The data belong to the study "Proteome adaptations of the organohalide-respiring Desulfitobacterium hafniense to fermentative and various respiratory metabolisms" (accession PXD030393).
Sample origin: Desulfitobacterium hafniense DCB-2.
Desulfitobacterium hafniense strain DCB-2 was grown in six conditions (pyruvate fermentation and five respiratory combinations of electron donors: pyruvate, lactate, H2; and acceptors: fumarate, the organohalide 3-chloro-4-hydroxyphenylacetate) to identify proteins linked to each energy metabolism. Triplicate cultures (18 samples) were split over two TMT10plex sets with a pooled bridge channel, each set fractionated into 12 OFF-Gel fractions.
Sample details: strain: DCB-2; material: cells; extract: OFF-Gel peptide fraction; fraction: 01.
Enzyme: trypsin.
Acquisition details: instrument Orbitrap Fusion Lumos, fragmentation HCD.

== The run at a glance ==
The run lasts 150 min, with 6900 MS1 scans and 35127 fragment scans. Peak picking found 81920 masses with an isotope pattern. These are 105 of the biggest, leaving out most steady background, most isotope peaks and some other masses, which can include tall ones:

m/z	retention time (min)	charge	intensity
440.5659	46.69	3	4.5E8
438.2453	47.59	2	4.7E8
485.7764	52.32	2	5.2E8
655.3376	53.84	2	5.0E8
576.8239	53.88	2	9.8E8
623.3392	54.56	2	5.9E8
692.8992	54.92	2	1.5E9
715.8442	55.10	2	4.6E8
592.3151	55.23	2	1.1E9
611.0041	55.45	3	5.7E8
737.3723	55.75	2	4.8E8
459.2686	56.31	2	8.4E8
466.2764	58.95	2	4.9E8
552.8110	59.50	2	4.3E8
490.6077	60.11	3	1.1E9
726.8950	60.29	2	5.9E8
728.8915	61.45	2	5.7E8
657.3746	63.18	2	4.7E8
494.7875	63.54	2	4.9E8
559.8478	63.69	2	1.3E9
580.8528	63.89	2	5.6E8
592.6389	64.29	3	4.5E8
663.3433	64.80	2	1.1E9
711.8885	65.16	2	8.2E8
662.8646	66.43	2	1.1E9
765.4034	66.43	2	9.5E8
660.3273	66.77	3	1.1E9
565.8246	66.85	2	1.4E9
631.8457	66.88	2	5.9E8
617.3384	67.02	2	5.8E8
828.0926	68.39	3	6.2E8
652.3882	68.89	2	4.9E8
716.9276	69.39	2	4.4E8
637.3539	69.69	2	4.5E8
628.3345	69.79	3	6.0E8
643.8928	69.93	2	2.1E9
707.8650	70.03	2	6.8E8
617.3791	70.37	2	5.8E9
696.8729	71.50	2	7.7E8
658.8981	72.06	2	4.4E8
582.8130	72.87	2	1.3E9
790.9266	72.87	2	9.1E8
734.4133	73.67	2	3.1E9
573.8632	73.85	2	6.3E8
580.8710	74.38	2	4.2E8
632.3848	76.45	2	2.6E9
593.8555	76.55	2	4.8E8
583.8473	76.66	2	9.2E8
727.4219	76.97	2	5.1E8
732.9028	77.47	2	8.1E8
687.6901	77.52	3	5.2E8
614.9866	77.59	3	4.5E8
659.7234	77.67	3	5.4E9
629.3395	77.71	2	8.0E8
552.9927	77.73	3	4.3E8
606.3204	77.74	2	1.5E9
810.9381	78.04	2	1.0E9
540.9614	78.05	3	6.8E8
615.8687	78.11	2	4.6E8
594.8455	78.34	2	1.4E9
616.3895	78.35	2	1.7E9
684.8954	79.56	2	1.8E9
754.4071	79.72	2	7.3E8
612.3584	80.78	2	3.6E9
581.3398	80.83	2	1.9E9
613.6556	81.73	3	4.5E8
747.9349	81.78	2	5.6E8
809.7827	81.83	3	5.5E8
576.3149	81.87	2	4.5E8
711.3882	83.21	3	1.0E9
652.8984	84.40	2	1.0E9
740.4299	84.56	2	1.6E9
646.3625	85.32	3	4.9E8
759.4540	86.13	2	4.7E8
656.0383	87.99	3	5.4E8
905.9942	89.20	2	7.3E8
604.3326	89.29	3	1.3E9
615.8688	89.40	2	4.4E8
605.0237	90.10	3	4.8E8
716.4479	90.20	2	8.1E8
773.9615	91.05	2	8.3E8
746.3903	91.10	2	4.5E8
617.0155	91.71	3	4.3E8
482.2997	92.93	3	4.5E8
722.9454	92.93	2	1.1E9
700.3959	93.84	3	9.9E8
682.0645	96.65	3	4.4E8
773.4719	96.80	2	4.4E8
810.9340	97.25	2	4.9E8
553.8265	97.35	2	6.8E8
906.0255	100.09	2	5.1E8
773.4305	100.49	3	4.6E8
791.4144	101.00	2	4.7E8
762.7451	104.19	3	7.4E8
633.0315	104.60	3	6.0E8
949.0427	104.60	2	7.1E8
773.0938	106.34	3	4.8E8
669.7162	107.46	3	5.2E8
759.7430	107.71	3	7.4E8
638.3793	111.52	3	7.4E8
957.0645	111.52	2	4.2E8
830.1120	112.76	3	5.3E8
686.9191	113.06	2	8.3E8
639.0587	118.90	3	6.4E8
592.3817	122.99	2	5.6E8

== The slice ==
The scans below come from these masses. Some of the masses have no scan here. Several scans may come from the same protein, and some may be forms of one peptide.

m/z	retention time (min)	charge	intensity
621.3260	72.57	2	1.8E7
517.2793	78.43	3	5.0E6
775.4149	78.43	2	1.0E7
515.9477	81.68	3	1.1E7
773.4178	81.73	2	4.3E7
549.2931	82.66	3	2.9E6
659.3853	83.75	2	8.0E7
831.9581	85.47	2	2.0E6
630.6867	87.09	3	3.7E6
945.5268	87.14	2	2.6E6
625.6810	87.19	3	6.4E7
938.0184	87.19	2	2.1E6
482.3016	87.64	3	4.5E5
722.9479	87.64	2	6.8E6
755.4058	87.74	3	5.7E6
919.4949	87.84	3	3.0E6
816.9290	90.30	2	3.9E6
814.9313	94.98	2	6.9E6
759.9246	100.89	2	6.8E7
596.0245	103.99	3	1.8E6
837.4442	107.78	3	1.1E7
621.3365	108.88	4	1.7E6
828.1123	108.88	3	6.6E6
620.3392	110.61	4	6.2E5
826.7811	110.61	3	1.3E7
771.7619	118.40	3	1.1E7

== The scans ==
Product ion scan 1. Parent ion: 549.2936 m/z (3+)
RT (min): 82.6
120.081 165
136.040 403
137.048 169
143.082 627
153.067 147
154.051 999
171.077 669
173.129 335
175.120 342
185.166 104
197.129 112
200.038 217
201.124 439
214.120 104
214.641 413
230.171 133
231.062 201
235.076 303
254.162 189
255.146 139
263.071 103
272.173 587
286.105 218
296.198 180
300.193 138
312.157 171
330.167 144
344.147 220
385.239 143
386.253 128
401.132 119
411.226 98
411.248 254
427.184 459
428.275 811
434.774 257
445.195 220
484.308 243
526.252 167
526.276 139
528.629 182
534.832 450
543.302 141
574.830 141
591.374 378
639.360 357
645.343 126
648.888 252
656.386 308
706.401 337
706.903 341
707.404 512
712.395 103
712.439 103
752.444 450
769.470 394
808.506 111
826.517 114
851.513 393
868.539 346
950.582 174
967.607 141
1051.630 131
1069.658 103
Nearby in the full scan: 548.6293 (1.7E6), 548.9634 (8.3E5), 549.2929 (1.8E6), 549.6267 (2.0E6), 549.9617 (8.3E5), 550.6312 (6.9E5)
Proposed peptide: SM(+15.99)DDLTVVILDRPR [99%]
Protein: Fructose-1,6-bisphosphatase (Dhaf_4837, B8FZ80)
Peak labels: 171.077 b(2)-CH4SO | 173.129 int TV-CO | 175.120 y(1) | 201.124 int TV | 214.641 y(3)^2 | 231.062 int DD | 235.076 b(2) | 254.162 y(2)-H2O | 255.146 y(2)-NH3 | 263.071 int M(+15.99)D | 272.173 y(2) | 286.105 b(3)-CH4SO | 300.193 int TVV | 312.157 int DLT-H2O | 330.167 int DLT | 344.147 int DDL | 385.239 y(6)^2 | 401.132 b(4)-CH4SO | 411.248 y(3)-NH3 | 428.275 y(3) | 434.774 y(7)^2 | 445.195 int DDLT | 484.308 y(8)^2 | 526.276 y(4)-NH3 | 534.832 y(9)^2 | 543.302 y(4) | 591.374 y(10)^2 | 639.360 y(5)-NH3 | 648.888 y(11)^2 | 656.386 y(5) | 706.401 y(12)^2 | 706.903 y(12)^2 isotope | 707.404 y(12)^2 2nd isotope | 752.444 y(6)-NH3 | 769.470 y(6) | 851.513 y(7)-NH3 | 868.539 y(7) | 950.582 y(8)-NH3 | 967.607 y(8) | 1051.630 y(9)-NH3

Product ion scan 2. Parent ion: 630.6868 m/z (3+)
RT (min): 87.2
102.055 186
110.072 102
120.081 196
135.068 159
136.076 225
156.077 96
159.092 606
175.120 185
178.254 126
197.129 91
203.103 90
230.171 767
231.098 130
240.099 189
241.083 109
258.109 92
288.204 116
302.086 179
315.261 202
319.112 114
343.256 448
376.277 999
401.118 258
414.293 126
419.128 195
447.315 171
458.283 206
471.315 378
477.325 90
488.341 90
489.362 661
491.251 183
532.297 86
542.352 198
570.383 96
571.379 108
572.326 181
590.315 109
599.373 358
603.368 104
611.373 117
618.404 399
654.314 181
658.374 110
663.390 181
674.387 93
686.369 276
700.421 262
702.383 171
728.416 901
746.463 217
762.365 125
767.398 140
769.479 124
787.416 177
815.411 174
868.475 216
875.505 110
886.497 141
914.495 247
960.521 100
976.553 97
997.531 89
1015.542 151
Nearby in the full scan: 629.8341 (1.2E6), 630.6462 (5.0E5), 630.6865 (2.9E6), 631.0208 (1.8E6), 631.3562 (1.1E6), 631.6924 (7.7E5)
Proposed peptide: (+229.16)-LQQEWTEQELK(+229.16) [99%]
Protein: Precorrin-8X methylmutase CbiC/CobH (Dhaf_1303, B8G241)
Peak labels: 102.055 imm E | 159.092 imm W | 203.103 int TE-CO | 230.171 cleaved tag | 231.098 int TE | 240.099 int QE-H2O | 258.109 int QE | 315.261 a(1) | 343.256 b(1) | 376.277 y(1) | 471.315 b(2) | 489.362 y(2) | 571.379 a(3) | 599.373 b(3) | 618.404 y(3) | 700.421 a(4) | 728.416 b(4) | 746.463 y(4) | 875.505 y(5) | 886.497 a(5) | 914.495 b(5) | 976.553 y(6) | 997.531 b(6)-H2O | 1015.542 b(6)

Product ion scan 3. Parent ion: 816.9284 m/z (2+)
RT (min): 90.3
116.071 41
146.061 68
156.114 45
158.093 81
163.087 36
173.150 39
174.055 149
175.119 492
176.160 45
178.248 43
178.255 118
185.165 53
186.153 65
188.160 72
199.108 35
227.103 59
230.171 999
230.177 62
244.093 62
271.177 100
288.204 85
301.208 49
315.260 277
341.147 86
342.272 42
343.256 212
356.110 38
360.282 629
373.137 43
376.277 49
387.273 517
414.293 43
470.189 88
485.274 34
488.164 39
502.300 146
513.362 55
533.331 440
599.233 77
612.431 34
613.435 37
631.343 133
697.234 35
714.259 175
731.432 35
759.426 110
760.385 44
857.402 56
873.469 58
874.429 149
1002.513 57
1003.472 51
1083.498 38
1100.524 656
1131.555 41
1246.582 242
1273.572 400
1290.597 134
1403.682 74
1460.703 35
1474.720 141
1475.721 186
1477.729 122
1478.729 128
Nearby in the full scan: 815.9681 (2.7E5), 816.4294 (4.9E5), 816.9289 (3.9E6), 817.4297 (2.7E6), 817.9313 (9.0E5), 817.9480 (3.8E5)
Proposed peptide: (+229.16)-LW(+3.99)PENEEDVLR [90%]
Protein: Fructose-1,6-bisphosphatase (Dhaf_4837, B8FZ80)
Peak labels: 158.093 y(1)-NH3 | 175.119 y(1) | 199.108 int PE-CO | 227.103 int PE | 230.171 cleaved tag | 244.093 int EN | 271.177 y(2)-NH3 | 288.204 y(2) | 315.260 a(1) | 341.147 int PEN | 343.256 b(1) | 373.137 int ENE | 387.273 y(3) | 470.189 int PENE | 485.274 y(4)-NH3 | 488.164 int NEED | 502.300 y(4) | 533.331 b(2) | 599.233 int PENEE | 631.343 y(5) | 714.259 int PENEED | 731.432 a(4) | 759.426 b(4) | 760.385 y(6) | 857.402 y(7)-NH3 | 873.469 b(5) | 874.429 y(7) | 1002.513 b(6) | 1003.472 y(8) | 1083.498 y(9)-NH3 | 1100.524 y(9) | 1131.555 b(7) | 1246.582 b(8) | 1273.572 y(10)-NH3 | 1290.597 y(10)

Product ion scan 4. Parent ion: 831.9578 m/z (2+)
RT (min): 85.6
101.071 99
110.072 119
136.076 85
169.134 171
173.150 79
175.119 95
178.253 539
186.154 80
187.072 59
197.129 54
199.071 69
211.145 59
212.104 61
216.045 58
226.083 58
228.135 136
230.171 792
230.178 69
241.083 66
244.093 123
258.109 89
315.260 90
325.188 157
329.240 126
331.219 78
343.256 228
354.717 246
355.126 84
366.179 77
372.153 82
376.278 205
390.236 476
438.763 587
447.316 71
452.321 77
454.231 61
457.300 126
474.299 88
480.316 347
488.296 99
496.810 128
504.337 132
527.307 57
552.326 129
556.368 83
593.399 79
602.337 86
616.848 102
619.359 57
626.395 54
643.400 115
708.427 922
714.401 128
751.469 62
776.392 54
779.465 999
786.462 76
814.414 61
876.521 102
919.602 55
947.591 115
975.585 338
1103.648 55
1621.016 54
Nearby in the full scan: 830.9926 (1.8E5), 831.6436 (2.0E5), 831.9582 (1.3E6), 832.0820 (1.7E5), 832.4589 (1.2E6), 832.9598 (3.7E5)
Proposed peptide: (+229.16)-IHLDAPVQENLAN [99%]
Protein: Fructose-1,6-bisphosphatase (Dhaf_4837, B8FZ80)
Peak labels: 101.071 imm Q | 110.072 imm H | 169.134 int PV-CO | 187.072 y(2)-NH3 | 197.129 int PV | 226.083 int EN-H2O | 228.135 int VQ | 230.171 cleaved tag | 244.093 int EN | 258.109 int QE | 315.260 a(1) | 325.188 int PVQ | 343.256 b(1) | 366.179 int HLD | 372.153 int QEN | 438.763 b(6)^2 | 452.321 a(2) | 454.231 int PVQE | 480.316 b(2) | 488.296 b(7)^2 | 552.326 b(8)^2 | 593.399 b(3) | 616.848 b(9)^2 | 708.427 b(4) | 751.469 a(5) | 779.465 b(5) | 876.521 b(6) | 947.591 a(7) | 975.585 b(7) | 1103.648 b(8)

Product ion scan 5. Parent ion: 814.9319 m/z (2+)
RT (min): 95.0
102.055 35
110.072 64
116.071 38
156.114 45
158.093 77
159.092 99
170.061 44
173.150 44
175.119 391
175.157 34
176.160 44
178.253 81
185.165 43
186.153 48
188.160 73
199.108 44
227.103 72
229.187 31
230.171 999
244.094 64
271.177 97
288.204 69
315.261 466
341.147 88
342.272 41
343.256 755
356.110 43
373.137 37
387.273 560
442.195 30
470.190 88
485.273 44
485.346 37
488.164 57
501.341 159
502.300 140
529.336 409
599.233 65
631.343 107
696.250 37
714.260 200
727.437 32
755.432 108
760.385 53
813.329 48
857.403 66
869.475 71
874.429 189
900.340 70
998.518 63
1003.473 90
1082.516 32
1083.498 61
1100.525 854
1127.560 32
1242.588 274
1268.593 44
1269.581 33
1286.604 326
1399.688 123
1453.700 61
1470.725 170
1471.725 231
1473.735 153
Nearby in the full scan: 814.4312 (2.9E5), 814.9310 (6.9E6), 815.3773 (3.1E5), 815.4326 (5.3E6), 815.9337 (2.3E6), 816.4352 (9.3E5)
Against scan 3, this peptide measures about 3.99 Da lighter. The peaks in common include that scan's y(2), y(3), y(4), y(5), y(6), y(7), y(8) and y(9). Moved by the same mass: scan 3's b(2) to 529.336, b(4) to 755.432, b(5) to 869.475, b(6) to 998.518, b(7) to 1127.560.
Proposed peptide: (+229.16)-LWPENEEDVLR [99%]
Protein: Fructose-1,6-bisphosphatase (Dhaf_4837, B8FZ80)
Peak labels: 102.055 imm E | 158.093 y(1)-NH3 | 159.092 imm W | 175.119 y(1) | 199.108 int PE-CO | 227.103 int PE | 230.171 cleaved tag | 244.094 int EN | 271.177 y(2)-NH3 | 288.204 y(2) | 315.261 a(1) | 341.147 int PEN | 343.256 b(1) | 373.137 int ENE | 387.273 y(3) | 470.190 int PENE | 485.273 y(4)-NH3 | 488.164 int NEED | 501.341 a(2) | 502.300 y(4) | 529.336 b(2) | 599.233 int PENEE | 631.343 y(5) | 714.260 int PENEED | 727.437 a(4) | 755.432 b(4) | 760.385 y(6) | 857.403 y(7)-NH3 | 869.475 b(5) | 874.429 y(7) | 998.518 b(6) | 1003.473 y(8) | 1082.516 y(9)-H2O | 1083.498 y(9)-NH3 | 1100.525 y(9) | 1127.560 b(7) | 1242.588 b(8) | 1268.593 y(10)-H2O | 1269.581 y(10)-NH3 | 1286.604 y(10)

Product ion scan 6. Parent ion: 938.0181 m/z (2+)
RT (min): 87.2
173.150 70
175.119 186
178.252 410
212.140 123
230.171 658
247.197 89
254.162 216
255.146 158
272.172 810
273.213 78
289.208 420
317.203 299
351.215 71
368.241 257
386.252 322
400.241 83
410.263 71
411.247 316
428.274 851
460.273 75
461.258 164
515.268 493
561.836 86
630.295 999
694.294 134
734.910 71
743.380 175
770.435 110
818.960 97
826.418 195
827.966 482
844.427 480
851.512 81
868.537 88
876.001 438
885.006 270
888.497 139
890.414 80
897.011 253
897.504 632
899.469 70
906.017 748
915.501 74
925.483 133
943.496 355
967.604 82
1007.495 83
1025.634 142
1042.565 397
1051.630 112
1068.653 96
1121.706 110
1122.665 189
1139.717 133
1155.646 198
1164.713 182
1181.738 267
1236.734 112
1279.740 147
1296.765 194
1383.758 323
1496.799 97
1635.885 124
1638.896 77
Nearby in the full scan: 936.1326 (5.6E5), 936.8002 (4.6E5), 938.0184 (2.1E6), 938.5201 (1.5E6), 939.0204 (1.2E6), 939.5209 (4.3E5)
Against scan 1, the neutral mass is about 229.16 Da heavier. Shared peaks include that scan's y(1), y(2), y(3), y(7) and y(8).
Proposed peptide: (+229.16)-SM(+15.99)DDLTVVILDRPR [99%]
Protein: Fructose-1,6-bisphosphatase (Dhaf_4837, B8FZ80)
Peak labels: 175.119 y(1) | 230.171 cleaved tag | 254.162 y(2)-H2O | 255.146 y(2)-NH3 | 272.172 y(2) | 289.208 a(1) | 317.203 b(1) | 400.241 b(2)-CH4SO | 410.263 y(3)-H2O | 411.247 y(3)-NH3 | 428.274 y(3) | 515.268 b(3)-CH4SO | 630.295 b(4)-CH4SO | 694.294 b(4) | 743.380 b(5)-CH4SO | 844.427 b(6)-CH4SO | 851.512 y(7)-NH3 | 868.537 y(7) | 890.414 b(6)-H2O | 906.017 p-CH4SO^2 | 943.496 b(7)-CH4SO | 967.604 y(8) | 1007.495 b(7) | 1042.565 b(8)-CH4SO | 1051.630 y(9)-NH3 | 1068.653 y(9) | 1155.646 b(9)-CH4SO | 1164.713 y(10)-NH3 | 1181.738 y(10) | 1279.740 y(11)-NH3 | 1296.765 y(11) | 1383.758 b(11)-CH4SO

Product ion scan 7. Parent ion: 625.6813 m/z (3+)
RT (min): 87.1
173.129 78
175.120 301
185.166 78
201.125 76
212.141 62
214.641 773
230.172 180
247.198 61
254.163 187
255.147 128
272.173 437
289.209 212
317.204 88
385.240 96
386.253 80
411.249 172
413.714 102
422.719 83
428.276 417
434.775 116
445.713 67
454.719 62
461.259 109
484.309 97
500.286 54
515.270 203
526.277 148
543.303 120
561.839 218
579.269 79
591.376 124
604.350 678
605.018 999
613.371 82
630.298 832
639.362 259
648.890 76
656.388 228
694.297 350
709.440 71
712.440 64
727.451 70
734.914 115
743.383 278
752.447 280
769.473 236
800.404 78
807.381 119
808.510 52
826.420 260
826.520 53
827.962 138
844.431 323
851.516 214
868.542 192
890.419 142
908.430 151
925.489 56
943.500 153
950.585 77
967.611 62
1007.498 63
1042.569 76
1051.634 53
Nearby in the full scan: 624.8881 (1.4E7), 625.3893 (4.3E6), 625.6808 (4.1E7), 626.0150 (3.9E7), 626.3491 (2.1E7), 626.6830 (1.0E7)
The same neutral mass as scan 6, in a different charge state and at about the same time. Shared peaks include scan 6's b(1), b(4), b(7), y(1), y(2), y(3), y(7) and y(8).
Proposed peptide: (+229.16)-SM(+15.99)DDLTVVILDRPR [99%]
Protein: Fructose-1,6-bisphosphatase (Dhaf_4837, B8FZ80)
Peak labels: 173.129 int TV-CO | 175.120 y(1) | 201.125 int TV | 214.641 y(3)^2 | 230.172 cleaved tag | 254.163 y(2)-H2O | 255.147 y(2)-NH3 | 272.173 y(2) | 289.209 a(1) | 317.204 b(1) | 385.240 y(6)^2 | 411.249 y(3)-NH3 | 428.276 y(3) | 434.775 y(7)^2 | 484.309 y(8)^2 | 515.270 b(3)-CH4SO | 526.277 y(4)-NH3 | 543.303 y(4) | 579.269 b(3) | 591.376 y(10)^2 | 604.350 p-CH4SO^3 | 630.298 b(4)-CH4SO | 639.362 y(5)-NH3 | 648.890 y(11)^2 | 656.388 y(5) | 694.297 b(4) | 743.383 b(5)-CH4SO | 752.447 y(6)-NH3 | 769.473 y(6) | 807.381 b(5) | 844.431 b(6)-CH4SO | 851.516 y(7)-NH3 | 868.542 y(7) | 890.419 b(6)-H2O | 908.430 b(6) | 943.500 b(7)-CH4SO | 950.585 y(8)-NH3 | 967.611 y(8) | 1007.498 b(7) | 1042.569 b(8)-CH4SO | 1051.634 y(9)-NH3

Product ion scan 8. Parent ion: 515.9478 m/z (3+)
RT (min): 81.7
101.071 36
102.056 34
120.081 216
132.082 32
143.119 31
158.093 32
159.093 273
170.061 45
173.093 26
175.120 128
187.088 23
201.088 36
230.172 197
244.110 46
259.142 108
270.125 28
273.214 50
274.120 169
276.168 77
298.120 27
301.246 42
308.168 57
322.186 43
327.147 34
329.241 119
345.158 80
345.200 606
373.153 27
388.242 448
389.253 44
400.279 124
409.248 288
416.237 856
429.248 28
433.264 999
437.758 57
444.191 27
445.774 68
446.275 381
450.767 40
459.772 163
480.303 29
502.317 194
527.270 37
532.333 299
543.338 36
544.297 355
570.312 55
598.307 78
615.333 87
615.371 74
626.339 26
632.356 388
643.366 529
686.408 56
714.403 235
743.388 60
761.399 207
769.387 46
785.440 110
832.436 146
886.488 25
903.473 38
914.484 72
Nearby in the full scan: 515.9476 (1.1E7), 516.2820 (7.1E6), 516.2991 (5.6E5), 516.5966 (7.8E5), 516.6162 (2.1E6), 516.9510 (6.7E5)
Proposed peptide: (+229.16)-VADQAAEWGITR [99%]
Protein: Precorrin-8X methylmutase CbiC/CobH (Dhaf_1303, B8G241)
Peak labels: 101.071 imm Q | 102.056 imm E | 158.093 y(1)-NH3 | 159.093 imm W | 175.120 y(1) | 230.172 cleaved tag | 259.142 y(2)-NH3 | 276.168 y(2) | 301.246 a(1) | 308.168 y(5)-NH3^2 | 329.241 b(1) | 373.153 int EWG | 389.253 y(3) | 400.279 b(2) | 429.248 y(4)-NH3 | 444.191 int AEWG | 446.275 y(4) | 615.333 y(5)-NH3 | 615.371 a(4) | 626.339 b(4)-NH3 | 632.356 y(5) | 643.366 b(4) | 686.408 a(5) | 714.403 b(5) | 743.388 y(6)-H2O | 761.399 y(6) | 785.440 b(6) | 832.436 y(7) | 886.488 a(7) | 903.473 y(8) | 914.484 b(7)

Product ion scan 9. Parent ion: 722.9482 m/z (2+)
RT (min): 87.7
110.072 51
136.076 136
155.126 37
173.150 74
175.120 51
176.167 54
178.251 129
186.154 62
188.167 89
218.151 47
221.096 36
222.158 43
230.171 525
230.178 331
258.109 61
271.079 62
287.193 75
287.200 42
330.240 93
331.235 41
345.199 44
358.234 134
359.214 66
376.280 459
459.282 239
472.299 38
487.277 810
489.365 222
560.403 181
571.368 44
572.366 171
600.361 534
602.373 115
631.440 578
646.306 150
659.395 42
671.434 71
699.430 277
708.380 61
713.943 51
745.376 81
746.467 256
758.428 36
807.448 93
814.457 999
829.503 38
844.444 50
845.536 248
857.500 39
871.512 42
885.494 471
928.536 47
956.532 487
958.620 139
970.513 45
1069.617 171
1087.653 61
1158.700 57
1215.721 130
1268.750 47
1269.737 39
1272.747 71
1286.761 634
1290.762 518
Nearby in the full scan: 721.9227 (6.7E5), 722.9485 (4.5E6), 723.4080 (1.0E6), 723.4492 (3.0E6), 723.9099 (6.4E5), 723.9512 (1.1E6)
Proposed peptide: (+229.16)-GAEIVDAALK(+229.16) [99%]
Protein: 60 kDa chaperonin (Dhaf_0740, B8FW18)
Peak labels: 230.171 cleaved tag | 258.109 int DAA | 287.193 b(1) | 330.240 a(2) | 358.234 b(2) | 376.280 y(1) | 459.282 a(3) | 487.277 b(3) | 489.365 y(2) | 560.403 y(3) | 572.366 a(4) | 600.361 b(4) | 631.440 y(4) | 671.434 a(5) | 699.430 b(5) | 713.943 p-H2O^2 | 746.467 y(5) | 814.457 b(6) | 845.536 y(6) | 857.500 a(7) | 885.494 b(7) | 928.536 a(8) | 956.532 b(8) | 958.620 y(7) | 1069.617 b(9) | 1158.700 y(9)

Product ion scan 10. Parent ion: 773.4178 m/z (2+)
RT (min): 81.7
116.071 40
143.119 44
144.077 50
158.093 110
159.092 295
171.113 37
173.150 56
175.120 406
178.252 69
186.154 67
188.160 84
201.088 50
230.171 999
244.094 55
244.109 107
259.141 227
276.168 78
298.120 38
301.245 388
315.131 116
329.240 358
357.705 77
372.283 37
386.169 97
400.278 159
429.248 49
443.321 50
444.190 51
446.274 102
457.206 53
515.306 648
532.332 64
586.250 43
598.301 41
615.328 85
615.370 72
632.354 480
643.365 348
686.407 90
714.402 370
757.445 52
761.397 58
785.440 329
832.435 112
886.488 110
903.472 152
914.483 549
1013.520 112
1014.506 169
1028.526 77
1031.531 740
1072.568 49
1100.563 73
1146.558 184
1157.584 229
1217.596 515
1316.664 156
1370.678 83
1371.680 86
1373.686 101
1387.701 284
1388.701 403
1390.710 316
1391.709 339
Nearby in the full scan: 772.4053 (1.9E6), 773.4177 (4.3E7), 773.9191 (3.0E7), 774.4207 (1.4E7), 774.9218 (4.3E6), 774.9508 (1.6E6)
Same neutral mass as scan 8, in a different charge state and at about the same time. Shared peaks include that scan's b(7), y(1), y(2), y(4), y(5), y(6), y(7) and y(8).
Proposed peptide: (+229.16)-VADQAAEWGITR [99%]
Protein: Precorrin-8X methylmutase CbiC/CobH (Dhaf_1303, B8G241)
Peak labels: 143.119 int GI-CO | 158.093 y(1)-NH3 | 159.092 imm W | 171.113 int GI | 175.120 y(1) | 201.088 int AE | 230.171 cleaved tag | 244.094 int DQ | 244.109 int WG | 259.141 y(2)-NH3 | 276.168 y(2) | 301.245 a(1) | 315.131 int ADQ | 329.240 b(1) | 372.283 a(2) | 386.169 int ADQA | 400.278 b(2) | 429.248 y(4)-NH3 | 444.190 int AEWG | 446.274 y(4) | 515.306 b(3) | 615.328 y(5)-NH3 | 615.370 a(4) | 632.354 y(5) | 643.365 b(4) | 686.407 a(5) | 714.402 b(5) | 757.445 a(6) | 761.397 y(6) | 785.440 b(6) | 832.435 y(7) | 886.488 a(7) | 903.472 y(8) | 914.483 b(7) | 1013.520 y(9)-H2O | 1014.506 y(9)-NH3 | 1031.531 y(9) | 1072.568 a(8) | 1100.563 b(8) | 1146.558 y(10) | 1157.584 b(9) | 1217.596 y(11)

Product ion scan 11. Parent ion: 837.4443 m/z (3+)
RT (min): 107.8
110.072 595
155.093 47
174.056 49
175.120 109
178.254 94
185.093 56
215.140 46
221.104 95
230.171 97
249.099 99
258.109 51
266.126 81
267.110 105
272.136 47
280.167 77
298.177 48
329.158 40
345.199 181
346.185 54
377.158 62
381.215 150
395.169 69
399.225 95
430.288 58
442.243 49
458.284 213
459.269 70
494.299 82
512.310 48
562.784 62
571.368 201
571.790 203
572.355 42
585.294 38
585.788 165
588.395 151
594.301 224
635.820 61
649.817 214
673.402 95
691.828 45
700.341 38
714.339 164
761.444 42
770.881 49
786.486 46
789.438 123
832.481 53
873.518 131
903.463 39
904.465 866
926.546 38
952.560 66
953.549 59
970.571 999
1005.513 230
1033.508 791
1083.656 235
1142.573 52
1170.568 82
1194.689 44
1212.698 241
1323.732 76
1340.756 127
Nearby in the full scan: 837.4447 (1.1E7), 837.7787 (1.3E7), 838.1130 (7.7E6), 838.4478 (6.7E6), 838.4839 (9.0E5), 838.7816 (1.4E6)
Proposed peptide: (+229.16)-DLLW(+31.99)DEHQELPSITILGNR [90%]
Protein: Precorrin-8X methylmutase CbiC/CobH (Dhaf_1303, B8G241)
Peak labels: 110.072 imm H | 175.120 y(1) | 185.093 int PS | 215.140 int IT | 230.171 cleaved tag | 249.099 int EH-H2O | 258.109 int QE | 266.126 int HQ | 267.110 int EH | 272.136 y(2)-NH3 | 280.167 int LPS-H2O | 298.177 int LPS | 329.158 y(3)-NH3 | 345.199 b(1) | 346.185 y(3) | 377.158 int EHQ-H2O | 395.169 int EHQ | 399.225 int PSIT | 430.288 a(2) | 442.243 y(4)-NH3 | 458.284 b(2) | 459.269 y(4) | 512.310 int PSITI | 571.368 b(3) | 572.355 y(5) | 585.788 b(7)^2 | 649.817 b(8)^2 | 673.402 y(6) | 714.339 b(9)^2 | 761.444 a(4) | 770.881 b(10)^2 | 786.486 y(7) | 789.438 b(4) | 873.518 y(8) | 904.465 b(5) | 952.560 y(9)-H2O | 953.549 y(9)-NH3 | 970.571 y(9) | 1005.513 a(6) | 1033.508 b(6) | 1083.656 y(10) | 1142.573 a(7) | 1170.568 b(7) | 1194.689 y(11)-H2O | 1212.698 y(11) | 1323.732 y(12)-NH3 | 1340.756 y(12)

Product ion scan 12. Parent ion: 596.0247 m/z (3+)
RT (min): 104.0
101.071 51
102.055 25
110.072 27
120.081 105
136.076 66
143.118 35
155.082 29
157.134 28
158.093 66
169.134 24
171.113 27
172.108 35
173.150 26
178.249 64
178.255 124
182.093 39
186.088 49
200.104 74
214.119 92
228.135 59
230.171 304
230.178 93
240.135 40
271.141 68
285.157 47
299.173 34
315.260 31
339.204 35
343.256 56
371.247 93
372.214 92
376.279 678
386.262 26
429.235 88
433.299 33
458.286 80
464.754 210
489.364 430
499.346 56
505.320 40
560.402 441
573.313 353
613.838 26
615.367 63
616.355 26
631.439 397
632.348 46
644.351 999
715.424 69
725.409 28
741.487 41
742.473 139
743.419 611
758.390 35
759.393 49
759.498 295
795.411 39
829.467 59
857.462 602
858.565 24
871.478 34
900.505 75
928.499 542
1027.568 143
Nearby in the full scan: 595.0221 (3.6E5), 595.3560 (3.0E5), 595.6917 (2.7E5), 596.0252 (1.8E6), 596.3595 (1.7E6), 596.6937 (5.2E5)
Proposed peptide: (+229.16)-IDDAVNAVQAAIK(+229.16) [99%]
Protein: 60 kDa chaperonin (Dhaf_0740, B8FW18)
Peak labels: 101.071 imm Q | 143.118 int AV-CO | 158.093 int NA-CO | 171.113 int AV | 172.108 int QA-CO | 186.088 int NA | 200.104 int QA | 214.119 int VN | 228.135 int VQ | 230.171 cleaved tag | 271.141 int QAA | 285.157 int AVN | 299.173 int AVQ | 315.260 a(1) | 343.256 b(1) | 376.279 y(1) | 458.286 b(2) | 489.364 y(2) | 560.402 y(3) | 573.313 b(3) | 616.355 a(4) | 631.439 y(4) | 644.351 b(4) | 715.424 a(5) | 725.409 b(5)-H2O | 742.473 y(5)-NH3 | 743.419 b(5) | 759.498 y(5) | 829.467 a(6) | 857.462 b(6) | 858.565 y(6) | 900.505 a(7) | 928.499 b(7) | 1027.568 b(8)

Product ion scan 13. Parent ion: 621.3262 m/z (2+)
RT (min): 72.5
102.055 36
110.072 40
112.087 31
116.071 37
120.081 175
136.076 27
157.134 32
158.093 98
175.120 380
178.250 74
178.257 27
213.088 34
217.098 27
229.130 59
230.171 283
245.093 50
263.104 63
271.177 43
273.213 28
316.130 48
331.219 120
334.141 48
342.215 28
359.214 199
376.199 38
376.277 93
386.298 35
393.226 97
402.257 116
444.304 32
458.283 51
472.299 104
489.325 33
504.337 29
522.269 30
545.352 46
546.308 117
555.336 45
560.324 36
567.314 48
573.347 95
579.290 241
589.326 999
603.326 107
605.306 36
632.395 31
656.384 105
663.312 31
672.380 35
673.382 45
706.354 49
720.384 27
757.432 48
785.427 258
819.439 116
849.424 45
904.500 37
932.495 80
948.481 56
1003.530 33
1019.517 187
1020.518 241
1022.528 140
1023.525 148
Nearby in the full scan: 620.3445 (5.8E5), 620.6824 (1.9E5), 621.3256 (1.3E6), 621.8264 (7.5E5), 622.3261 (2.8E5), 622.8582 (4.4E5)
Proposed peptide: (+229.16)-ELTM(+15.99)EFAR [99%]
Protein: Fructose-1,6-bisphosphatase (Dhaf_4837, B8FZ80)
Peak labels: 102.055 imm E | 112.087 imm R-NH3 | 120.081 imm F | 158.093 y(1)-NH3 | 175.120 y(1) | 229.130 y(2)-NH3 | 230.171 cleaved tag | 331.219 a(1) | 359.214 b(1) | 376.199 y(3)-NH3 | 393.226 y(3) | 444.304 a(2) | 472.299 b(2) | 522.269 y(4) | 545.352 a(3) | 555.336 b(3)-H2O | 573.347 b(3) | 589.326 p-CH4SO^2 | 605.306 y(5)-CH4SO | 656.384 b(4)-CH4SO | 706.354 y(6)-CH4SO | 720.384 b(4) | 785.427 b(5)-CH4SO | 819.439 y(7)-CH4SO | 849.424 b(5) | 932.495 b(6)-CH4SO | 1003.530 b(7)-CH4SO

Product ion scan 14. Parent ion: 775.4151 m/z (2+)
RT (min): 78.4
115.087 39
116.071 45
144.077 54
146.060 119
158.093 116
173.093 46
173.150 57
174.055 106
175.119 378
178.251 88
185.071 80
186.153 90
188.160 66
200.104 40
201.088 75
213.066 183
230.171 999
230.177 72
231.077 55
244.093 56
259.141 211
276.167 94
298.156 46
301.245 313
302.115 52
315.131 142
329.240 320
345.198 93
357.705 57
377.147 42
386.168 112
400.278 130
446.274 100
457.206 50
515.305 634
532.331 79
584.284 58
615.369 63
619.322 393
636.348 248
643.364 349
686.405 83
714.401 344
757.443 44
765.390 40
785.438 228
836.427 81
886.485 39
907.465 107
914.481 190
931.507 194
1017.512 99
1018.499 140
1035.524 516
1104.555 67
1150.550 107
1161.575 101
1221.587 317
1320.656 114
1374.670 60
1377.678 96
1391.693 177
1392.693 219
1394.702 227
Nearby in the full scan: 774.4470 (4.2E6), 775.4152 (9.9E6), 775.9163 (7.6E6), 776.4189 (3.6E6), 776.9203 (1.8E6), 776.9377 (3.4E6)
Against scan 8, the neutral mass is about 3.99 Da heavier. The peaks in common include that scan's b(2), b(4), b(5), b(6), b(7), y(1), y(2) and y(4). Moved by the same mass: that scan's y(5) to 636.348, y(6) to 765.390, y(7) to 836.427, y(8) to 907.465.
Proposed peptide: (+229.16)-VADQAAEW(+3.99)GITR [90%]
Protein: Precorrin-8X methylmutase CbiC/CobH (Dhaf_1303, B8G241)
Peak labels: 158.093 y(1)-NH3 | 173.093 int AE-CO | 175.119 y(1) | 200.104 int QA | 201.088 int AE | 230.171 cleaved tag | 244.093 int DQ | 259.141 y(2)-NH3 | 276.167 y(2) | 301.245 a(1) | 315.131 int ADQ | 329.240 b(1) | 377.147 int EW(+3.99)G | 386.168 int ADQA | 400.278 b(2) | 446.274 y(4) | 515.305 b(3) | 615.369 a(4) | 619.322 y(5)-NH3 | 636.348 y(5) | 643.364 b(4) | 686.405 a(5) | 714.401 b(5) | 757.443 a(6) | 765.390 y(6) | 785.438 b(6) | 836.427 y(7) | 886.485 a(7) | 907.465 y(8) | 914.481 b(7) | 1017.512 y(9)-H2O | 1018.499 y(9)-NH3 | 1035.524 y(9) | 1104.555 b(8) | 1150.550 y(10) | 1161.575 b(9) | 1221.587 y(11)

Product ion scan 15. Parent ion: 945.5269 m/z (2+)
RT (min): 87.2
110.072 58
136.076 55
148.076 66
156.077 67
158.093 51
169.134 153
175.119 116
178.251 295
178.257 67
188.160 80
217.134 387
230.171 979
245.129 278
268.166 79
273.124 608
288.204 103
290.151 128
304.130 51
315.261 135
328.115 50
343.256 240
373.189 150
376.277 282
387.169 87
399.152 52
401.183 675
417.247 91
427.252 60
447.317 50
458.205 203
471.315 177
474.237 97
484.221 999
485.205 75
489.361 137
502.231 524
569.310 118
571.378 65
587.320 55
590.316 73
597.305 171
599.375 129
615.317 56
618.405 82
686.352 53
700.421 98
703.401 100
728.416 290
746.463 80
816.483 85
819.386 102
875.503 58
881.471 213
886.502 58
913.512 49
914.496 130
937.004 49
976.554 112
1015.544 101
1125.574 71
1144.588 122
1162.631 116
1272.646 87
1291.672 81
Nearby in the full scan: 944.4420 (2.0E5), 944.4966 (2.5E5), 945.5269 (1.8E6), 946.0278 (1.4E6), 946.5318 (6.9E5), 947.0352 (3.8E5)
The same neutral mass as scan 2, at another charge and at about the same time. Shared peaks include that scan's b(5), b(6), y(1), y(2), y(3), y(4), y(5) and y(6).
Proposed peptide: (+229.16)-LQQEWTEQELK(+229.16) [99%]
Protein: Precorrin-8X methylmutase CbiC/CobH (Dhaf_1303, B8G241)
Peak labels: 230.171 cleaved tag | 315.261 a(1) | 343.256 b(1) | 376.277 y(1) | 471.315 b(2) | 489.361 y(2) | 571.378 a(3) | 599.375 b(3) | 618.405 y(3) | 700.421 a(4) | 728.416 b(4) | 746.463 y(4) | 875.503 y(5) | 886.502 a(5) | 914.496 b(5) | 937.004 p-NH3^2 | 976.554 y(6) | 1015.544 b(6) | 1144.588 b(7) | 1162.631 y(7) | 1272.646 b(8) | 1291.672 y(8)

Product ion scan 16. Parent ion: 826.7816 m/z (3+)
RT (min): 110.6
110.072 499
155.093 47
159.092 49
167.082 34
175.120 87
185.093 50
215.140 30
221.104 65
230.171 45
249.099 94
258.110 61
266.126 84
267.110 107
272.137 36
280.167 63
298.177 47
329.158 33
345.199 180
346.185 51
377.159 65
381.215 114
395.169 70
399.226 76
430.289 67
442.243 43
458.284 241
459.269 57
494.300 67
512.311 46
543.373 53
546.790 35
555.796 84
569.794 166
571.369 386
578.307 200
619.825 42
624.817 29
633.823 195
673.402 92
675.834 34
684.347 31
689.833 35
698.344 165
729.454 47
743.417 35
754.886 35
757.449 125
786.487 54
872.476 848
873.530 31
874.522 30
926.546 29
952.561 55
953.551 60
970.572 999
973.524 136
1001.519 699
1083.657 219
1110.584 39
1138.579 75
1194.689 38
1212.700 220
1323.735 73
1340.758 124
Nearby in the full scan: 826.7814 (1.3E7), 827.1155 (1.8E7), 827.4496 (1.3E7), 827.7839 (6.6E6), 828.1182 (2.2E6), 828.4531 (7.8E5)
Against scan 11, this peptide measures about 31.99 Da lighter. Shared peaks include scan 11's y(3), y(4), y(6), y(7), y(9), y(10), y(11) and y(12). Shifted by that mass, divided by the ion's charge: scan 11's b(4) to 757.449, b(5) to 872.476, b(6) to 1001.519, b(7) to 1138.579, b(7)^2 to 569.794.
Proposed peptide: (+229.16)-DLLWDEHQELPSITILGNR [99%]
Protein: Precorrin-8X methylmutase CbiC/CobH (Dhaf_1303, B8G241)
Peak labels: 110.072 imm H | 159.092 imm W | 167.082 int PS-H2O | 175.120 y(1) | 185.093 int PS | 215.140 int IT | 230.171 cleaved tag | 249.099 int EH-H2O | 258.110 int QE | 266.126 int HQ | 267.110 int EH | 272.137 y(2)-NH3 | 280.167 int LPS-H2O | 298.177 int LPS | 329.158 y(3)-NH3 | 345.199 b(1) | 346.185 y(3) | 377.159 int EHQ-H2O | 395.169 int EHQ | 399.226 int PSIT | 430.289 a(2) | 442.243 y(4)-NH3 | 458.284 b(2) | 459.269 y(4) | 512.311 int PSITI | 543.373 a(3) | 569.794 b(7)^2 | 571.369 b(3) | 624.817 b(8)-H2O^2 | 633.823 b(8)^2 | 673.402 y(6) | 689.833 b(9)-NH3^2 | 698.344 b(9)^2 | 729.454 a(4) | 754.886 b(10)^2 | 757.449 b(4) | 786.487 y(7) | 872.476 b(5) | 952.561 y(9)-H2O | 953.551 y(9)-NH3 | 970.572 y(9) | 973.524 a(6) | 1001.519 b(6) | 1083.657 y(10) | 1110.584 a(7) | 1138.579 b(7) | 1194.689 y(11)-H2O | 1212.700 y(11) | 1323.735 y(12)-NH3 | 1340.758 y(12)

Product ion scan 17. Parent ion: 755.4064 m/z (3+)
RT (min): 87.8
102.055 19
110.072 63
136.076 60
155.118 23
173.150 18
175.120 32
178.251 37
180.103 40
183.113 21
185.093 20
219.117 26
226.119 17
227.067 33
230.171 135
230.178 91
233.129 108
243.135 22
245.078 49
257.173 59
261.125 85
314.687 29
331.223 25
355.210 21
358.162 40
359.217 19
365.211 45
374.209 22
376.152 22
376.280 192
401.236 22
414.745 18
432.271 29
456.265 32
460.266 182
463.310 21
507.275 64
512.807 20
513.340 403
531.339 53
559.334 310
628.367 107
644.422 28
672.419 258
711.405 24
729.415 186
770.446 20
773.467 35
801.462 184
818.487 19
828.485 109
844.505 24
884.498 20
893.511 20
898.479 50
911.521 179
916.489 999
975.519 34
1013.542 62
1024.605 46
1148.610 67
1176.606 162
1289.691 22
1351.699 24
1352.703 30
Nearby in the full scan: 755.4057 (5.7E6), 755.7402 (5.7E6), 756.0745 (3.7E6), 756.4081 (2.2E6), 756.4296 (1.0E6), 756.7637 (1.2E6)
Proposed peptide: (+229.16)-TEVLEDPYIM(+15.99)VTDHK(+229.16) [99%]
Protein: 60 kDa chaperonin (Dhaf_0740, B8FW18)
Peak labels: 102.055 imm E | 110.072 imm H | 136.076 imm Y | 227.067 int ED-H2O | 230.171 cleaved tag | 233.129 int PY-CO | 243.135 int LE | 245.078 int ED | 257.173 y(2)^2 | 261.125 int PY | 314.687 y(3)^2 | 331.223 b(1) | 358.162 int LED | 365.211 y(4)^2 | 374.209 int PYI | 376.152 int DPY | 376.280 y(1) | 414.745 y(5)^2 | 432.271 a(2) | 460.266 b(2) | 513.340 y(2) | 531.339 a(3) | 559.334 b(3) | 628.367 y(3) | 644.422 a(4) | 672.419 b(4) | 711.405 y(4)-H2O | 729.415 y(4) | 773.467 a(5) | 801.462 b(5) | 828.485 y(5) | 898.479 b(6)-H2O | 911.521 y(6)-CH4SO | 916.489 b(6) | 975.519 y(6) | 1013.542 b(7) | 1024.605 y(7)-CH4SO | 1148.610 a(8) | 1176.606 b(8) | 1289.691 b(9)

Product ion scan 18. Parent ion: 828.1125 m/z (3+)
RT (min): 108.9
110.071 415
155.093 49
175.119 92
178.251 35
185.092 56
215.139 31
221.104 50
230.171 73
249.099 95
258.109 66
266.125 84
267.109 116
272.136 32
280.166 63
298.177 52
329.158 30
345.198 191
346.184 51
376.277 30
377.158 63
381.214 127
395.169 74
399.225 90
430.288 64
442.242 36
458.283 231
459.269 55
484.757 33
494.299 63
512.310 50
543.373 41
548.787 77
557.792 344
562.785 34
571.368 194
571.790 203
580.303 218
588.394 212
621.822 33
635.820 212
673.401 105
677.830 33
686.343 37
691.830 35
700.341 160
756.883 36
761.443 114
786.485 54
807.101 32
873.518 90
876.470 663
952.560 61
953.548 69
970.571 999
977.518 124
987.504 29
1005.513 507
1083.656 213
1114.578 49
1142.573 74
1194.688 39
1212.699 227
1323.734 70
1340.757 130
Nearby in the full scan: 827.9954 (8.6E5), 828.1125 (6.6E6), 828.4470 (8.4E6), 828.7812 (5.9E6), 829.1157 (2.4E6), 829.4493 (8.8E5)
Against scan 16, this peptide measures about 3.99 Da heavier. The peaks in common include scan 16's y(3), y(4), y(6), y(7), y(9), y(10), y(11) and y(12). Moved by the same mass, divided by the ion's charge: that scan's b(4) to 761.443, b(5) to 876.470, b(6) to 1005.513, b(7) to 1142.573, b(7)^2 to 571.790.
Proposed peptide: (+229.16)-DLLW(+3.99)DEHQELPSITILGNR [90%]
Protein: Precorrin-8X methylmutase CbiC/CobH (Dhaf_1303, B8G241)
Peak labels: 110.071 imm H | 175.119 y(1) | 185.092 int PS | 215.139 int IT | 230.171 cleaved tag | 249.099 int EH-H2O | 258.109 int QE | 266.125 int HQ | 267.109 int EH | 272.136 y(2)-NH3 | 280.166 int LPS-H2O | 298.177 int LPS | 329.158 y(3)-NH3 | 345.198 b(1) | 346.184 y(3) | 377.158 int EHQ-H2O | 395.169 int EHQ | 399.225 int PSIT | 430.288 a(2) | 442.242 y(4)-NH3 | 458.283 b(2) | 459.269 y(4) | 512.310 int PSITI | 543.373 a(3) | 562.785 b(7)-H2O^2 | 571.368 b(3) | 571.790 b(7)^2 | 635.820 b(8)^2 | 673.401 y(6) | 691.830 b(9)-NH3^2 | 700.341 b(9)^2 | 756.883 b(10)^2 | 761.443 b(4) | 786.485 y(7) | 873.518 y(8) | 876.470 b(5) | 952.560 y(9)-H2O | 953.548 y(9)-NH3 | 970.571 y(9) | 977.518 a(6) | 987.504 b(6)-H2O | 1005.513 b(6) | 1083.656 y(10) | 1114.578 a(7) | 1142.573 b(7) | 1194.688 y(11)-H2O | 1212.699 y(11) | 1323.734 y(12)-NH3 | 1340.757 y(12)

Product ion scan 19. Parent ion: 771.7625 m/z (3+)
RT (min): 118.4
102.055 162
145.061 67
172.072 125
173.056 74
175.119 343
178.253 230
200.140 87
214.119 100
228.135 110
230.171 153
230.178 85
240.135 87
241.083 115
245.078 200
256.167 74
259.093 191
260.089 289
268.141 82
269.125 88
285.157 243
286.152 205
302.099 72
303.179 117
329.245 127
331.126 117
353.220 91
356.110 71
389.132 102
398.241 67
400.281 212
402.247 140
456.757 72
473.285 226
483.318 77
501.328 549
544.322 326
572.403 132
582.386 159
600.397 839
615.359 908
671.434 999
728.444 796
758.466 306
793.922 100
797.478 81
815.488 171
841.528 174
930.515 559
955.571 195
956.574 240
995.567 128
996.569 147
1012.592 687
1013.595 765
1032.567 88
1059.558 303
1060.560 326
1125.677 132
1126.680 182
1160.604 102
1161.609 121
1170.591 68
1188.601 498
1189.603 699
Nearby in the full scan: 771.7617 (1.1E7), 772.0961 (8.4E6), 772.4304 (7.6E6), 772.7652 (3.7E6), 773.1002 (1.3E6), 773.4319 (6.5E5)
Proposed peptide: (+229.16)-VATVASGDEEIGNLIAAAVQR [99%]
Protein: 60 kDa chaperonin (Dhaf_0740, B8FW18)
Peak labels: 102.055 imm E | 145.061 int SG | 172.072 int GN | 173.056 int GD | 175.119 y(1) | 200.140 int NL-CO | 214.119 int AAA | 228.135 int NL | 230.171 cleaved tag | 241.083 int EE-H2O | 245.078 int DE | 256.167 int IAA | 259.093 int EE | 260.089 int SGD | 285.157 int IGN | 286.152 y(2)-NH3 | 302.099 int GDE | 303.179 y(2) | 331.126 int ASGD | 389.132 int SGDE | 398.241 int IGNL | 400.281 b(2) | 402.247 y(3) | 473.285 y(4) | 483.318 b(3)-H2O | 501.328 b(3) | 544.322 y(5) | 572.403 a(4) | 582.386 b(4)-H2O | 600.397 b(4) | 615.359 y(6) | 671.434 b(5) | 728.444 y(7) | 758.466 b(6) | 797.478 b(7)-H2O | 815.488 b(7) | 841.528 y(8) | 930.515 b(8) | 955.571 y(9) | 995.567 y(10)-NH3 | 996.569 y(10)-NH3 isotope | 1012.592 y(10) | 1013.595 y(10) isotope | 1059.558 b(9) | 1060.560 b(9) isotope | 1125.677 y(11) | 1126.680 y(11) isotope | 1160.604 a(10) | 1161.609 a(10) isotope | 1170.591 b(10)-H2O | 1188.601 b(10) | 1189.603 b(10) isotope

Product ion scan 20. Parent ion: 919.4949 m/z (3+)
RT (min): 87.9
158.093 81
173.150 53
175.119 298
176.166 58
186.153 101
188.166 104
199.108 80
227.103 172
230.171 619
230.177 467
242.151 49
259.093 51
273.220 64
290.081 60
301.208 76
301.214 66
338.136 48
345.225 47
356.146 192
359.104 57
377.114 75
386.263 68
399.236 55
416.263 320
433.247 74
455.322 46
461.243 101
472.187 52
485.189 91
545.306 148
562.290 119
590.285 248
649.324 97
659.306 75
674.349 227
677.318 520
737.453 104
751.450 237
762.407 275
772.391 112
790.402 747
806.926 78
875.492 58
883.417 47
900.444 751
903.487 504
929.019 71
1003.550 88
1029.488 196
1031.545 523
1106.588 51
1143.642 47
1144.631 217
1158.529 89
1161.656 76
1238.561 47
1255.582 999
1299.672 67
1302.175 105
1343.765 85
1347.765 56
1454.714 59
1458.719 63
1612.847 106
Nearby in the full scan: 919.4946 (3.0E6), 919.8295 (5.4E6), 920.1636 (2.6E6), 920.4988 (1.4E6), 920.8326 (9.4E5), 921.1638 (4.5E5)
Proposed peptide: (+229.16)-AC(+57.02)ESLIQIK(+229.16)PEEPEEEAGLR [99%]
Protein: 60 kDa chaperonin (Dhaf_0740, B8FW18)
Peak labels: 158.093 y(1)-NH3 | 175.119 y(1) | 199.108 int PE-CO | 227.103 int PE | 230.171 cleaved tag | 242.151 int IQ | 259.093 int EE | 290.081 int C(+57.02)E | 301.208 b(1) | 338.136 int PEE-H2O | 345.225 y(3) | 356.146 int PEE | 359.104 int C(+57.02)ES-H2O | 377.114 int C(+57.02)ES | 399.236 y(4)-NH3 | 416.263 y(4) | 433.247 a(2) | 455.322 int K(+229.16)P | 461.243 b(2) | 485.189 int EEPE | 545.306 y(5) | 562.290 a(3) | 590.285 b(3) | 649.324 a(4) | 659.306 b(4)-H2O | 674.349 y(6) | 677.318 b(4) | 751.450 b(9)^2 | 762.407 a(5) | 772.391 b(5)-H2O | 790.402 b(5) | 806.926 y(12)^2 | 875.492 a(6) | 883.417 y(8)-NH3 | 900.444 y(8) | 903.487 b(6) | 929.019 b(12)^2 | 1003.550 a(7) | 1029.488 y(9) | 1031.545 b(7) | 1106.588 b(15)^2 | 1144.631 b(8) | 1158.529 y(10) | 1238.561 y(11)-NH3 | 1255.582 y(11) | 1612.847 y(12)

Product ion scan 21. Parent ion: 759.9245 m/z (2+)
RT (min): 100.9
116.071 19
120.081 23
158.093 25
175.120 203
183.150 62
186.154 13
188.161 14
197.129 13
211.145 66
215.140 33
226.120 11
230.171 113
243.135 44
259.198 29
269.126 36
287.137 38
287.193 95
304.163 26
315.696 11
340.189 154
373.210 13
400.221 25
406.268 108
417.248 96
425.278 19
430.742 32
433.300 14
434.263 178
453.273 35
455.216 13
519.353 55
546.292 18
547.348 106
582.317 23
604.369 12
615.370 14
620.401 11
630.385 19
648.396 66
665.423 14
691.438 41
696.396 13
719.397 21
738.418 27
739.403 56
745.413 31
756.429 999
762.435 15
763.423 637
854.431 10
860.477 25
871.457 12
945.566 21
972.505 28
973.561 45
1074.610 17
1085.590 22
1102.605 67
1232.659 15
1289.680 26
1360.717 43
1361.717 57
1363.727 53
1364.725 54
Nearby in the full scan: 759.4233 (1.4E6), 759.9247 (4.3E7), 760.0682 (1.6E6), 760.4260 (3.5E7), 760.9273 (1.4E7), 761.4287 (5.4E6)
Proposed peptide: (+229.16)-GFITDPLEIER [99%]
Protein: Precorrin-8X methylmutase CbiC/CobH (Dhaf_1303, B8G241)
Peak labels: 120.081 imm F | 158.093 y(1)-NH3 | 175.120 y(1) | 183.150 int PL-CO | 197.129 int IT-H2O | 211.145 int PL | 215.140 int IT | 230.171 cleaved tag | 243.135 int LE | 259.198 a(1) | 287.137 y(2)-NH3 | 287.193 b(1) | 304.163 y(2) | 340.189 int PLE | 400.221 y(3)-NH3 | 406.268 a(2) | 417.248 y(3) | 434.263 b(2) | 453.273 int PLEI | 455.216 int DPLE | 519.353 a(3) | 546.292 y(4) | 547.348 b(3) | 582.317 int PLEIE | 620.401 a(4) | 630.385 b(4)-H2O | 648.396 b(4) | 738.418 y(6)-H2O | 739.403 y(6)-NH3 | 745.413 b(5)-H2O | 756.429 y(6) | 763.423 b(5) | 854.431 y(7)-NH3 | 860.477 b(6) | 871.457 y(7) | 945.566 a(7) | 972.505 y(8) | 973.561 b(7) | 1074.610 a(8) | 1085.590 y(9) | 1102.605 b(8) | 1232.659 y(10)

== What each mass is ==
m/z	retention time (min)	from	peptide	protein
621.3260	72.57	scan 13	(+229.16)-ELTM(+15.99)EFAR	Fructose-1,6-bisphosphatase (B8FZ80)
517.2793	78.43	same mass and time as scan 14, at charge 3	(+229.16)-VADQAAEW(+3.99)GITR	Precorrin-8X methylmutase CbiC/CobH (B8G241)
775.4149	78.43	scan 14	(+229.16)-VADQAAEW(+3.99)GITR	Precorrin-8X methylmutase CbiC/CobH (B8G241)
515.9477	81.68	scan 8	(+229.16)-VADQAAEWGITR	Precorrin-8X methylmutase CbiC/CobH (B8G241)
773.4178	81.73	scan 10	(+229.16)-VADQAAEWGITR	Precorrin-8X methylmutase CbiC/CobH (B8G241)
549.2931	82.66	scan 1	SM(+15.99)DDLTVVILDRPR	Fructose-1,6-bisphosphatase (B8FZ80)
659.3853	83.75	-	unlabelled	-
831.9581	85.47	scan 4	(+229.16)-IHLDAPVQENLAN	Fructose-1,6-bisphosphatase (B8FZ80)
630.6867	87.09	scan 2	(+229.16)-LQQEWTEQELK(+229.16)	Precorrin-8X methylmutase CbiC/CobH (B8G241)
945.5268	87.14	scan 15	(+229.16)-LQQEWTEQELK(+229.16)	Precorrin-8X methylmutase CbiC/CobH (B8G241)
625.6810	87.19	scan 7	(+229.16)-SM(+15.99)DDLTVVILDRPR	Fructose-1,6-bisphosphatase (B8FZ80)
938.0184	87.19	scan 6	(+229.16)-SM(+15.99)DDLTVVILDRPR	Fructose-1,6-bisphosphatase (B8FZ80)
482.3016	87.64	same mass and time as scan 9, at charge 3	(+229.16)-GAEIVDAALK(+229.16)	60 kDa chaperonin (B8FW18)
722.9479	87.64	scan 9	(+229.16)-GAEIVDAALK(+229.16)	60 kDa chaperonin (B8FW18)
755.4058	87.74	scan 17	(+229.16)-TEVLEDPYIM(+15.99)VTDHK(+229.16)	60 kDa chaperonin (B8FW18)
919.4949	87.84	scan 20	(+229.16)-AC(+57.02)ESLIQIK(+229.16)PEEPEEEAGLR	60 kDa chaperonin (B8FW18)
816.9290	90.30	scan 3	(+229.16)-LW(+3.99)PENEEDVLR	Fructose-1,6-bisphosphatase (B8FZ80)
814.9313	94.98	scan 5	(+229.16)-LWPENEEDVLR	Fructose-1,6-bisphosphatase (B8FZ80)
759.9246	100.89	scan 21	(+229.16)-GFITDPLEIER	Precorrin-8X methylmutase CbiC/CobH (B8G241)
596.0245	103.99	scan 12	(+229.16)-IDDAVNAVQAAIK(+229.16)	60 kDa chaperonin (B8FW18)
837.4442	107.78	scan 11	(+229.16)-DLLW(+31.99)DEHQELPSITILGNR	Precorrin-8X methylmutase CbiC/CobH (B8G241)
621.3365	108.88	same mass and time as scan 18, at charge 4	(+229.16)-DLLW(+3.99)DEHQELPSITILGNR	Precorrin-8X methylmutase CbiC/CobH (B8G241)
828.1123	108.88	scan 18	(+229.16)-DLLW(+3.99)DEHQELPSITILGNR	Precorrin-8X methylmutase CbiC/CobH (B8G241)
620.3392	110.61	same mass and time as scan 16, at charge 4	(+229.16)-DLLWDEHQELPSITILGNR	Precorrin-8X methylmutase CbiC/CobH (B8G241)
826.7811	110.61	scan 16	(+229.16)-DLLWDEHQELPSITILGNR	Precorrin-8X methylmutase CbiC/CobH (B8G241)
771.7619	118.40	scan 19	(+229.16)-VATVASGDEEIGNLIAAAVQR	60 kDa chaperonin (B8FW18)

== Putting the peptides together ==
- Scans 1, 3, 4, 5, 6, 7 and 13: 4 peptides of Fructose-1,6-bisphosphatase (Dhaf_4837, B8FZ80). These scans cover residues 10-17, 139-151, 159-172 and 238-248 of its 330 residues.
- Scans 2, 8, 10, 11, 14, 15, 16, 18 and 21: 4 peptides of Precorrin-8X methylmutase CbiC/CobH (Dhaf_1303, B8G241). These scans cover residues 3-13, 23-33, 103-114 and 172-190 of its 212 residues.
- Scans 9, 12, 17, 19 and 20: 5 peptides of 60 kDa chaperonin (Dhaf_0740, B8FW18). These scans cover residues 122-131, 146-166, 210-224, 394-406 and 420-439 of its 523 residues.